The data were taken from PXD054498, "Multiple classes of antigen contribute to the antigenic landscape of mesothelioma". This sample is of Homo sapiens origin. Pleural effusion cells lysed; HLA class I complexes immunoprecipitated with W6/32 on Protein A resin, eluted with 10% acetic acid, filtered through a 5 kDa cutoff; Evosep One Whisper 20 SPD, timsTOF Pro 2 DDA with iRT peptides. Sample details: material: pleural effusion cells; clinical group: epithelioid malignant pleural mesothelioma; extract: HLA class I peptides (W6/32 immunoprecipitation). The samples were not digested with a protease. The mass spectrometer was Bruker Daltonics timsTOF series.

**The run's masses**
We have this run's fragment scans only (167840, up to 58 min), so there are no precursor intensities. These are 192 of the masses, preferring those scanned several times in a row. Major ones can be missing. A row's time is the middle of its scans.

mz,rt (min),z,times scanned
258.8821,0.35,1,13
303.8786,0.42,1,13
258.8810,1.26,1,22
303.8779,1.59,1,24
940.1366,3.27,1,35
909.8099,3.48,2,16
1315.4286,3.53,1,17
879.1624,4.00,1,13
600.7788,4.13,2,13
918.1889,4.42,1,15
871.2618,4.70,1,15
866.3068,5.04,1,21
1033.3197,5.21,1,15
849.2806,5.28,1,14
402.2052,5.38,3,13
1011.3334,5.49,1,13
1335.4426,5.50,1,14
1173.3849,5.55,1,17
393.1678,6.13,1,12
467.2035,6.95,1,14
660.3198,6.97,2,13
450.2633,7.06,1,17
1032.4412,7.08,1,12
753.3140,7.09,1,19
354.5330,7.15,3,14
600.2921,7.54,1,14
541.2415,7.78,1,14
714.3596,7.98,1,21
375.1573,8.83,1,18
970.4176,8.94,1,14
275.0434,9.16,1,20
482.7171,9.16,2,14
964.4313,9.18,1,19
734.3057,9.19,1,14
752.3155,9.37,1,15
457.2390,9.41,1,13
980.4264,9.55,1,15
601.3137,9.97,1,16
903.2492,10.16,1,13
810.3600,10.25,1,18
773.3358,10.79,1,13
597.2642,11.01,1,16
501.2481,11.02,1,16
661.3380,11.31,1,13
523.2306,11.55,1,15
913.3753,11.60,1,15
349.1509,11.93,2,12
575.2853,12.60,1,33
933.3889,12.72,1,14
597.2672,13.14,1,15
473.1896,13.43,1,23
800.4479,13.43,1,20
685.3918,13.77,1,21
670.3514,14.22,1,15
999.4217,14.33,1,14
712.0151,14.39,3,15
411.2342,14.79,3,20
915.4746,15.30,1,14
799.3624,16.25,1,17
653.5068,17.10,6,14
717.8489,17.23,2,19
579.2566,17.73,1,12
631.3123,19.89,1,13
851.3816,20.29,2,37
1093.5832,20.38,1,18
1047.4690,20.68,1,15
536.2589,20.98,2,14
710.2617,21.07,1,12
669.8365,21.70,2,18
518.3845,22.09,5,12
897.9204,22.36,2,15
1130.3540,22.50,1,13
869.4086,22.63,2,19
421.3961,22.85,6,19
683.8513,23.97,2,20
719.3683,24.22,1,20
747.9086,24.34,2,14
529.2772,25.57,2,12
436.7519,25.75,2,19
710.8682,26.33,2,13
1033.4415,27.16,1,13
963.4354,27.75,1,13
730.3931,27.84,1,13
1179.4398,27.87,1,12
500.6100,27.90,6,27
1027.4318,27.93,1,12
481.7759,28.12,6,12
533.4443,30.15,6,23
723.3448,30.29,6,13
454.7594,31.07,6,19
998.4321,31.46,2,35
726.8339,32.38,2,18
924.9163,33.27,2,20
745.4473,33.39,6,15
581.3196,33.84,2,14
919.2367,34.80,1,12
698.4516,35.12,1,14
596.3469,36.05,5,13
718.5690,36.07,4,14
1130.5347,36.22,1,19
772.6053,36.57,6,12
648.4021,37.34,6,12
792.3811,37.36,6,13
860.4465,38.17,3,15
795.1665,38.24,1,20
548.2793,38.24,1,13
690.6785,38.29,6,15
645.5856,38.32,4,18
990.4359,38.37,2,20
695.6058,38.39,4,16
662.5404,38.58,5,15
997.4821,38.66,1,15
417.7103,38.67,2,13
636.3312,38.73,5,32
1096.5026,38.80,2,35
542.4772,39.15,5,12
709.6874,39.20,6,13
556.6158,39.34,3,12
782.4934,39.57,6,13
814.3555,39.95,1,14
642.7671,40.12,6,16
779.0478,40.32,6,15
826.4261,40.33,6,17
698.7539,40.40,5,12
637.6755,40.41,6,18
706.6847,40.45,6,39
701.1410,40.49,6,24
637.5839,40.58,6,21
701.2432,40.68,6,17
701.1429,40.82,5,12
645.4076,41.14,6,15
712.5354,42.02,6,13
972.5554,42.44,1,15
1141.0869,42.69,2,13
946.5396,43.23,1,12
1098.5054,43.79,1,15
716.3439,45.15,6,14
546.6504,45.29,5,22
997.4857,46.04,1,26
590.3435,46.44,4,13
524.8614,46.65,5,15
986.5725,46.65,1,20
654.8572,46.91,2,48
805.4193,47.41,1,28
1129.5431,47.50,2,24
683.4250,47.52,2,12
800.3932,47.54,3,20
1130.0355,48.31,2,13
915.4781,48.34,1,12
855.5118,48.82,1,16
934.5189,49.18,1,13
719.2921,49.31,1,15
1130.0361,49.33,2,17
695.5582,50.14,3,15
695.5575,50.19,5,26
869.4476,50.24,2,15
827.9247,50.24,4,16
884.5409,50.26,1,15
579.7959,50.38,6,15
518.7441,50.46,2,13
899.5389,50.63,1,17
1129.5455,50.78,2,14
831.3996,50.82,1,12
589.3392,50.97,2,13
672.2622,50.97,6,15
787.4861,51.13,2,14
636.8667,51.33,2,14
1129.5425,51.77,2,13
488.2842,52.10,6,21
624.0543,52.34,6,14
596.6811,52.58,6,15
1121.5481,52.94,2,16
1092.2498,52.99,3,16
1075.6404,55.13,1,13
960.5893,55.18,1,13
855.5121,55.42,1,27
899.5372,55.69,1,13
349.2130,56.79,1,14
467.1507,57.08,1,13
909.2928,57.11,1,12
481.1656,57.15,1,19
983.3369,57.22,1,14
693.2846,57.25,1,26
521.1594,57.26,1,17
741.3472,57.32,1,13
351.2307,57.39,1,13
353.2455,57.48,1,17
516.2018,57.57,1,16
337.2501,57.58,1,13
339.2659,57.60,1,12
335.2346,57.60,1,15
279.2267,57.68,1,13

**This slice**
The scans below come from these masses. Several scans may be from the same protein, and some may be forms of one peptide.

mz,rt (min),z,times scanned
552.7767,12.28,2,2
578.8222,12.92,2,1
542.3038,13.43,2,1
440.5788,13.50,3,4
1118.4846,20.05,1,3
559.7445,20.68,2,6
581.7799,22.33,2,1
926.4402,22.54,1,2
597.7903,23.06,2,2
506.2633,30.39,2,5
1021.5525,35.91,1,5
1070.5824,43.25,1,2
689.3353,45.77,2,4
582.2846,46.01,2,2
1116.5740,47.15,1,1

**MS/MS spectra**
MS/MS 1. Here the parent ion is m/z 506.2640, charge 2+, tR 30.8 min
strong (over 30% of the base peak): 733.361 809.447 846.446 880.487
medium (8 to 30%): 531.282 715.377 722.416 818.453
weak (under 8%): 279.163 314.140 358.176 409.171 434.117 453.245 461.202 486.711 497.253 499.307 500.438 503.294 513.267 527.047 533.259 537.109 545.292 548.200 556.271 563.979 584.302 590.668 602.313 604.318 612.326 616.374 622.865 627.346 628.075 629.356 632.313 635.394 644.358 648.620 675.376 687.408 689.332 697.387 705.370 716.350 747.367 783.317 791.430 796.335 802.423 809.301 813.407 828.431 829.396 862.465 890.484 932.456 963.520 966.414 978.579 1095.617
Possible sequences:
  MASSRVTLF [0.99]
Protein: Ribosome biogenesis protein BMS1 homolog (BMS1, Q14692)
Interpreted peaks:
279.163,y2
358.176,b7-H2O^2+
497.253,parent-H2O^2+
604.318,a6
632.313,b6
635.394,y5
705.370,a7
716.350,b7-NH3
722.416,y6
733.361,b7
791.430,y7-H2O
809.447,y7
818.453,a8
828.431,b8-H2O
846.446,b8
862.465,y8-H2O
880.487,y8

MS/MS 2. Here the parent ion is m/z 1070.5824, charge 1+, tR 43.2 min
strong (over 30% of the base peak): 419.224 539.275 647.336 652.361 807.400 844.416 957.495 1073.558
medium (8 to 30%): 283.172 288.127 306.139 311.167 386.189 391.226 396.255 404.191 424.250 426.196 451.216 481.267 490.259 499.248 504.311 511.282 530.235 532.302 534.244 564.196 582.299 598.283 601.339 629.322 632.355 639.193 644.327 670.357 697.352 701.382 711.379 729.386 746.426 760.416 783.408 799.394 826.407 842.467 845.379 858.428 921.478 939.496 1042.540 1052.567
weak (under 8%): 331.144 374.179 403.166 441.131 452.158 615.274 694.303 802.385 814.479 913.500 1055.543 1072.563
Possible sequences:
  VNPLDLLCAL [0.95]
Protein: Up-regulator of cell proliferation (URGCP, Q8TCY9)
Interpreted peaks:
283.172,a3
306.139,y3
311.167,b3
396.255,a4
419.224,y4
424.250,b4
511.282,a5
532.302,y5
539.275,b5
629.322,y6-H2O
647.336,y6
652.361,b6
760.416,y7
921.478,b9-H2O
939.496,b9
1052.567,parent-H2O

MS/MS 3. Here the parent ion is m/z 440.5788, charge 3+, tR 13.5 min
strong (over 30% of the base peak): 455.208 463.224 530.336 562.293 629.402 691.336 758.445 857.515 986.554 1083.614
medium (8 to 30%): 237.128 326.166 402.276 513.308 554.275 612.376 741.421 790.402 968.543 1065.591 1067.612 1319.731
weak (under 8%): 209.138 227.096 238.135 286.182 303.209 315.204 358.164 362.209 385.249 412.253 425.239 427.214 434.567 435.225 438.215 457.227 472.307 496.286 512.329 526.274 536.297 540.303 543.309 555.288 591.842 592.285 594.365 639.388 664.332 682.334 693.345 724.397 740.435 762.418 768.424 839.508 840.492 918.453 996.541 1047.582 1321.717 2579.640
Possible sequences:
  HVPEVEVQVKR [0.99]
Protein: SNRPN upstream reading frame protein (SNURF, Q9Y675)
Interpreted peaks:
209.138,a2
227.096,int(PE)
237.128,b2
238.135,b2 13C
286.182,y2-NH3
303.209,y2
315.204,y5^2+
326.166,int(VPE)
385.249,y3-NH3
402.276,y3
425.239,int(VPEV)
435.225,a4
455.208,int(PEVE)
457.227,int(EVEV)
463.224,b4
512.329,y4-H2O
513.308,y4-NH3
530.336,y4
554.275,int(PEVEV)
555.288,int(PEVEV) 13C
562.293,b5
591.842,y10^2+
612.376,y5-NH3
629.402,y5
682.334,int(PEVEVQ)
691.336,b6
740.435,y6-H2O
741.421,y6-NH3
758.445,y6
762.418,a7
790.402,b7
839.508,y7-H2O
840.492,y7-NH3
857.515,y7
918.453,b8
968.543,y8-H2O
986.554,y8
1065.591,y9-H2O
1083.614,y9
1319.731,parent

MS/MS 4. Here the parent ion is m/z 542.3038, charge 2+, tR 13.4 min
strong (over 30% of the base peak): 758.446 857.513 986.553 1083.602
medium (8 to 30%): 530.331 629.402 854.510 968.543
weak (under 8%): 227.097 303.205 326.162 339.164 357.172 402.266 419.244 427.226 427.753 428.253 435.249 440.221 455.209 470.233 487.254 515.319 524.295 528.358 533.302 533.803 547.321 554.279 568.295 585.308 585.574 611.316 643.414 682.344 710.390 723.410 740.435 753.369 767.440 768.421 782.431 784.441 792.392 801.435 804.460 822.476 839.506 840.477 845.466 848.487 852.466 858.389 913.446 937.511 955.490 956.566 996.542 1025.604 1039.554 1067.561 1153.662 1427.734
Against scan 3, this peptide measures about 236.12 Da lighter. The peaks in common include that scan's y2, y3, y4, y5, y6, y7 and y8. Shifted by that mass: that scan's b4 to 227.097 (b2 here), b5 to 326.162 (b3 here), b6 to 455.209 (b4 here), b7 to 554.279 (b5 here), b8 to 682.344 (b6 here).
Possible sequences:
  PEVEVQVKR [0.99]
Protein: SNRPN upstream reading frame protein (SNURF, Q9Y675)
Interpreted peaks:
227.097,b2
303.205,y2
326.162,b3
339.164,int(EVQ-H2O)
357.172,int(EVQ)
402.266,y3
455.209,b4
530.331,y4
533.302,parent-H2O^2+
533.803,parent-NH3^2+
554.279,b5
629.402,y5
682.344,b6
740.435,y6-H2O
758.446,y6
839.506,y7-H2O
840.477,y7-NH3
857.513,y7
968.543,y8-H2O
986.553,y8
1083.602,parent

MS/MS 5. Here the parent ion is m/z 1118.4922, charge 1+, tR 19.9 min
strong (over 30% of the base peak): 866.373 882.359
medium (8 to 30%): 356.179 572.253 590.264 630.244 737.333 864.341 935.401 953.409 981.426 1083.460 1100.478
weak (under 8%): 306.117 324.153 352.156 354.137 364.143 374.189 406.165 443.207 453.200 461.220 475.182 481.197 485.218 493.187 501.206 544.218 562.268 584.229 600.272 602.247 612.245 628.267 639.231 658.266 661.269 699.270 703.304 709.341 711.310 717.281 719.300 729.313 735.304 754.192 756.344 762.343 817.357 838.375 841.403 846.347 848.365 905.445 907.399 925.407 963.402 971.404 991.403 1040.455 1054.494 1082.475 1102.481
Possible sequences:
  HVHSEFESF [0.99]
Protein: Transcription factor PU.1 (SPI1, P17947)
Interpreted peaks:
354.137,int(HSE)
364.143,y3-H2O
374.189,b3
443.207,b4-H2O
453.200,int(VHSE)
461.220,b4
493.187,int(SEFE)
501.206,int(HSEF)
562.268,a5
572.253,b5-H2O
590.264,b5
658.266,y5
709.341,a6
737.333,b6
838.375,a7
848.365,b7-H2O
864.341,y7-H2O
866.373,b7
882.359,y7
925.407,a8
935.401,b8-H2O
953.409,b8
963.402,y8-H2O
981.426,y8
1100.478,parent-H2O

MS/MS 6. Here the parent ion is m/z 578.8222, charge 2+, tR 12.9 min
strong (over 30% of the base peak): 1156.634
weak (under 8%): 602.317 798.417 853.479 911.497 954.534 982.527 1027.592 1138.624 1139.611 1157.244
Possible sequences:
  EVLGRGGLAER [0.90]
Protein: Transcription factor PU.1 (SPI1, P17947)
Interpreted peaks:
602.317,y6
798.417,y8-NH3
853.479,b9
911.497,y9-NH3
954.534,a10
982.527,b10
1027.592,y10
1156.634,parent

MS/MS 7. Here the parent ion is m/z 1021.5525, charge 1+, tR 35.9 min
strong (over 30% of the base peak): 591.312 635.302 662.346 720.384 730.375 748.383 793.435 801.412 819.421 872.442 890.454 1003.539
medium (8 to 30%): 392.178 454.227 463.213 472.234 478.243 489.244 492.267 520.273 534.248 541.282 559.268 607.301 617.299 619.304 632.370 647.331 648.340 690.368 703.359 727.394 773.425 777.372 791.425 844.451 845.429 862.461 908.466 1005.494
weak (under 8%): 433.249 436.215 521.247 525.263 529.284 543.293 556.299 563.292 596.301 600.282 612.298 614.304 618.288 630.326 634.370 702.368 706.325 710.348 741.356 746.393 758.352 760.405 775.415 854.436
Possible sequences:
  EVKDYLAAI [0.75]
  LDYKDLAAI [0.10]
Interpreted peaks, taking the likeliest candidate:
392.178,int(DYL)
454.227,b4-H2O
463.213,int(DYLA)
472.234,b4
520.273,int(KDYL)
607.301,a5
617.299,b5-H2O
618.288,b5-NH3
635.302,b5
647.331,y6-H2O
720.384,a6
730.375,b6-H2O
748.383,b6
775.415,y7-H2O
791.425,a7
793.435,y7
801.412,b7-H2O
819.421,b7
862.461,a8
872.442,b8-H2O
890.454,b8
1003.539,parent-H2O

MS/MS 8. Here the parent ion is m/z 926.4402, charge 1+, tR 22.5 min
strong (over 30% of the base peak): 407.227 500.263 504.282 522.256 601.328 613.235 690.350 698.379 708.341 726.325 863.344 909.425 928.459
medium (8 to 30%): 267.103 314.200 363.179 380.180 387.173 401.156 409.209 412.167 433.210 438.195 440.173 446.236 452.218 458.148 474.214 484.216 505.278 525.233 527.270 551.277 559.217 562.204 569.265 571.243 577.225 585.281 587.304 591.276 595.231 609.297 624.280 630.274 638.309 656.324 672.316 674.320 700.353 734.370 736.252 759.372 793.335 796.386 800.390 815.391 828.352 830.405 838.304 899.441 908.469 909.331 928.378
Possible sequences:
  TVIEGSSSF [0.99]
Protein: Non-receptor tyrosine-protein kinase TNK1 (TNK1, Q13470)
Interpreted peaks:
314.200,b3
484.216,y5
500.263,b5
569.265,b6-H2O
587.304,b6
595.231,y6-H2O
613.235,y6
656.324,b7-H2O
674.320,b7
726.325,y7
909.425,parent-NH3

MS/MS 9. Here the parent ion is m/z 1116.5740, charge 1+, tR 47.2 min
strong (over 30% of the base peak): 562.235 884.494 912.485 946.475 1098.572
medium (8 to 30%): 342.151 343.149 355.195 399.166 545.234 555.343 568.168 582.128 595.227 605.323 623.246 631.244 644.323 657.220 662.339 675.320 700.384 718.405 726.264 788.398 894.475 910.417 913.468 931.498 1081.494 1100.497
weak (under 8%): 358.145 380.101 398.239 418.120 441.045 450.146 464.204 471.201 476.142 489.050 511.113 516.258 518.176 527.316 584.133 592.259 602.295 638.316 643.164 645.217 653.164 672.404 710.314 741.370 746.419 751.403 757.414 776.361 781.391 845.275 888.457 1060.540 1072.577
Possible sequences:
  GIGTLIYGHW [0.99]
Protein: NADH dehydrogenase [ubiquinone] 1 alpha subcomplex subunit 13 (NDUFA13, Q9P0J0)
Interpreted peaks:
342.151,y2
343.149,y2 13C
358.145,int(YGH)
399.166,y3
555.343,b6
562.235,y4
675.320,y5
700.384,b7-H2O
718.405,b7
757.414,b8-H2O
788.398,y6
884.494,a9
894.475,b9-H2O
912.485,b9
946.475,y8
1098.572,parent-H2O

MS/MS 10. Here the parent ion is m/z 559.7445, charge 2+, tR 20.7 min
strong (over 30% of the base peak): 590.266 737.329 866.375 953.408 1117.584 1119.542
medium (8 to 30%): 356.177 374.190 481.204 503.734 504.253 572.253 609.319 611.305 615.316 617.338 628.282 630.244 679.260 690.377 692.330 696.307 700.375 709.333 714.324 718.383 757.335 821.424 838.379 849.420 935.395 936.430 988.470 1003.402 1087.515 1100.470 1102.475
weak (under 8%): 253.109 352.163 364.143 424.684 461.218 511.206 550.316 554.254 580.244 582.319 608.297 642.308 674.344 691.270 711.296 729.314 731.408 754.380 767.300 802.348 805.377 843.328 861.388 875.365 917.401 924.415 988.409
The same neutral mass as scan 5, in a different charge state. The peaks in common include that scan's b3, b4, b5, b6, b7 and b8.
Possible sequences:
  HVHSEFESF [0.99]
Protein: Transcription factor PU.1 (SPI1, P17947)
Interpreted peaks:
253.109,y2
356.177,b3-H2O
364.143,y3-H2O
374.190,b3
424.684,b7-H2O^2+
461.218,b4
511.206,y4-H2O
572.253,b5-H2O
590.266,b5
709.333,a6
737.329,b6
838.379,a7
866.375,b7
935.395,b8-H2O
953.408,b8

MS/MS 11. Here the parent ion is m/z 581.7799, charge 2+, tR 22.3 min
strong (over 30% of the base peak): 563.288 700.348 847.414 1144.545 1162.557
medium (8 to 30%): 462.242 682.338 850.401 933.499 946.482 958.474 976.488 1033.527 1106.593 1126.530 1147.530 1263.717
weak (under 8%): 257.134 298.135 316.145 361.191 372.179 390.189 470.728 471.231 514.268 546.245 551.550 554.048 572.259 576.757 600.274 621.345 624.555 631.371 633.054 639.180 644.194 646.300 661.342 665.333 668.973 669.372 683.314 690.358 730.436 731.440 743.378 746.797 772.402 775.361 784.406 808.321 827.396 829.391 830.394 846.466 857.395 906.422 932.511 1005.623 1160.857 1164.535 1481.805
Possible sequences:
  ESVFHTTRW [0.99]
Protein: NADH dehydrogenase [ubiquinone] 1 alpha subcomplex subunit 13 (NDUFA13, Q9P0J0)
Interpreted peaks:
298.135,b3-H2O
316.145,b3
361.191,y2
462.242,y3
470.728,b8-H2O^2+
471.231,int(SVFH)
563.288,y4
600.274,b5
682.338,y5-H2O
683.314,b6-H2O
700.348,y5
830.394,y6-NH3
847.414,y6
946.482,y7
958.474,b8
1162.557,parent

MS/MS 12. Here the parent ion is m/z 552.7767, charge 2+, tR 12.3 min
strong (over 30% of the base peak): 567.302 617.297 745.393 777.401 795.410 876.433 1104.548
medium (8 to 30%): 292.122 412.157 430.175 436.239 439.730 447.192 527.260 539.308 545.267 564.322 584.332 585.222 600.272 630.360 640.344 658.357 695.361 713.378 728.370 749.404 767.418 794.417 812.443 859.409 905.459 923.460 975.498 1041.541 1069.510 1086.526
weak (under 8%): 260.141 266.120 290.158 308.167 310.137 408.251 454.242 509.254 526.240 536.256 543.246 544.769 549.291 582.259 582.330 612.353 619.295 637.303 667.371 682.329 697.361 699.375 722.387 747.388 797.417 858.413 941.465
Possible sequences:
  EVMKGIHQY [0.99]
Protein: 3-hydroxy-3-methylglutaryl-CoA lyase, cytoplasmic (HMGCLL1, Q8TB92)
Interpreted peaks:
260.141,int(MK)
266.120,int(HQ)
292.122,y2-H2O
308.167,int(GIH)
310.137,y2
430.175,y3-NH3
447.192,y3
527.260,b5-H2O
543.246,y4-NH3
545.267,b5
600.272,y5-NH3
617.297,y5
630.360,a6
640.344,b6-H2O
658.357,b6
728.370,y6-NH3
745.393,y6
767.418,a7
777.401,b7-H2O
795.410,b7
859.409,y7-NH3
876.433,y7
905.459,b8-H2O
923.460,b8
975.498,y8
1104.548,parent

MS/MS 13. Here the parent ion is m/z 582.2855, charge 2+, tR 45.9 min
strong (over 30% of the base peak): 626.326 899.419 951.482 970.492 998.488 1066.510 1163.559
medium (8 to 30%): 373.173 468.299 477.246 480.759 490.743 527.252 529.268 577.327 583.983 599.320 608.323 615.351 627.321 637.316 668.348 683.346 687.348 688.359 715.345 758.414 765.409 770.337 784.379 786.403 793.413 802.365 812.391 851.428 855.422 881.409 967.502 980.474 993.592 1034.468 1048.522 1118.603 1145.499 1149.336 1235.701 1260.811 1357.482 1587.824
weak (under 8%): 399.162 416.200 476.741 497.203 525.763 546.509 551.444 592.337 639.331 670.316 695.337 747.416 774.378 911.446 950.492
Possible sequences:
  PDWKVGESVF [0.99]
Protein: NADH dehydrogenase [ubiquinone] 1 alpha subcomplex subunit 13 (NDUFA13, Q9P0J0)
Interpreted peaks:
373.173,int(VGES)
399.162,b3
490.743,b9-H2O^2+
527.252,b4
529.268,int(DWKV)
608.323,b5-H2O
626.326,b5
627.321,b5 13C
637.316,y6
683.346,b6
765.409,y7
812.391,b7
881.409,b8-H2O
899.419,b8
951.482,y8
970.492,a9
980.474,b9-H2O
998.488,b9
1066.510,y9
1163.559,parent

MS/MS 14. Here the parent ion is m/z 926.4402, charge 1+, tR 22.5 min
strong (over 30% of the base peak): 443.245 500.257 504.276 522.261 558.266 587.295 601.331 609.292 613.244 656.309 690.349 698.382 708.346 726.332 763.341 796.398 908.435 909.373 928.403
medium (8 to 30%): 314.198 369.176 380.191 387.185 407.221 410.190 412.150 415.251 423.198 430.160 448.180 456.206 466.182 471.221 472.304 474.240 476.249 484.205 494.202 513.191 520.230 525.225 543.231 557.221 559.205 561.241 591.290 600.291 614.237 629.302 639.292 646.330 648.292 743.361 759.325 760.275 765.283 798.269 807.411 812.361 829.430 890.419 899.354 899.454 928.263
Same precursor as scan 8 and at about the same time. Shared peaks include that scan's b3, b5, b6, y5, y6 and y7.
Possible sequences:
  TVIEGSSSF [0.99]
Protein: Non-receptor tyrosine-protein kinase TNK1 (TNK1, Q13470)
Interpreted peaks:
314.198,b3
387.185,int(IEGS)
415.251,a4
443.245,b4
466.182,y5-H2O
484.205,y5
500.257,b5
587.295,b6
613.244,y6
614.237,y6 13C
656.309,b7-H2O
708.346,y7-H2O
726.332,y7
743.361,b8-H2O
807.411,y8-H2O
908.435,parent-H2O

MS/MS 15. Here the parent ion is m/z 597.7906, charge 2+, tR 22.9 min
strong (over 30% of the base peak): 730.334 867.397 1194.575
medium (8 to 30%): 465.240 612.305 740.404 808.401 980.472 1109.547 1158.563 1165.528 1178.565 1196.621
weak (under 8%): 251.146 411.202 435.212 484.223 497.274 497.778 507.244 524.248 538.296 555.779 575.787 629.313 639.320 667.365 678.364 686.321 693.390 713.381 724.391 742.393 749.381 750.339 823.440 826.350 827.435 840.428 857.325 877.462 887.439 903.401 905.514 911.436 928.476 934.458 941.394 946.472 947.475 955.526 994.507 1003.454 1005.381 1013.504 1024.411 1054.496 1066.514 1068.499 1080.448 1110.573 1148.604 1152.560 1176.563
Possible sequences:
  DVLHFKSEGY [0.99]
Protein: Pannexin-1 (PANX1, Q96RD7)
Interpreted peaks:
465.240,b4
507.244,b9^2+
612.305,b5
730.334,y6
740.404,b6
827.435,b7
867.397,y7
980.472,y8
1013.504,b9
1194.575,parent

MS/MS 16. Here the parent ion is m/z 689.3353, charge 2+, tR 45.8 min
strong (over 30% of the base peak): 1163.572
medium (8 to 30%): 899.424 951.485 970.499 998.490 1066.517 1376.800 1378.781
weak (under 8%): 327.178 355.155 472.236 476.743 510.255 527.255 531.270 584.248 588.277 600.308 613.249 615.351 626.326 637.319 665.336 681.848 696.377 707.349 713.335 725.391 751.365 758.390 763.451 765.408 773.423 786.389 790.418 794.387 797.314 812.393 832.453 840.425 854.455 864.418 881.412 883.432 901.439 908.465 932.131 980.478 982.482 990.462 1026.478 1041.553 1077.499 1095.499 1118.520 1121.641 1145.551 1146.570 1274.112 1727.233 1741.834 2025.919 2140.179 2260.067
Compared with scan 13, this peptide measures about 214.10 Da heavier. The peaks in common include scan 13's y6, y7, y8 and y9. Moved by the same mass: scan 13's b3 to 613.249 (b5 here), b5 to 840.425 (b7 here), b7 to 1026.478 (b9 here).
Possible sequences:
  DVPDWKVGESVF [0.99]
Protein: NADH dehydrogenase [ubiquinone] 1 alpha subcomplex subunit 13 (NDUFA13, Q9P0J0)
Interpreted peaks:
527.255,int(PDWK)
613.249,b5
626.326,int(PDWKV)
637.319,y6
765.408,y7
840.425,b7
951.485,y8
998.490,a9
1026.478,b9
1066.517,y9
1095.499,b10-H2O
1145.551,y10-H2O
1146.570,y10-NH3
1163.572,y10

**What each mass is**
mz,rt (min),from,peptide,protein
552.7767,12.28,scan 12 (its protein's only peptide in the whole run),EVMKGIHQY,HMGCLL1 (rests on one peptide)
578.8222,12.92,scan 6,EVLGRGGLAER,SPI1
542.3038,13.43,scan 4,PEVEVQVKR,SNURF
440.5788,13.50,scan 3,HVPEVEVQVKR,SNURF
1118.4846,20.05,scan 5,HVHSEFESF,SPI1
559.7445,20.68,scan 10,HVHSEFESF,SPI1
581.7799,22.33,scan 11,ESVFHTTRW,NDUFA13
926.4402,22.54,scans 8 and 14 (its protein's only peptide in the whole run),TVIEGSSSF,TNK1 (rests on one peptide)
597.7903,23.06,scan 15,DVLHFKSEGY,PANX1
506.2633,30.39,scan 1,MASSRVTLF,BMS1
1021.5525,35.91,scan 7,EVKDYLAAI (uncertain),-
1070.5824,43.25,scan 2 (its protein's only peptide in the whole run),VNPLDLLCAL,URGCP (rests on one peptide)
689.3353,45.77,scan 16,DVPDWKVGESVF,NDUFA13
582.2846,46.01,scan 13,PDWKVGESVF,NDUFA13
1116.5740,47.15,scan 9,GIGTLIYGHW,NDUFA13

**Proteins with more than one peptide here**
- Scans 3 and 4: 2 peptides of SNRPN upstream reading frame protein (SNURF, Q9Y675). These scans cover residues 17-27 of its 71 residues.
- Scans 5, 6 and 10: 2 peptides of Transcription factor PU.1 (SPI1, P17947). These scans cover residues 57-65 and 255-265 of its 270 residues.
- Scans 9, 11, 13 and 16: 4 peptides of NADH dehydrogenase [ubiquinone] 1 alpha subcomplex subunit 13 (NDUFA13, Q9P0J0). These scans cover residues 39-48 and 100-116 of its 144 residues.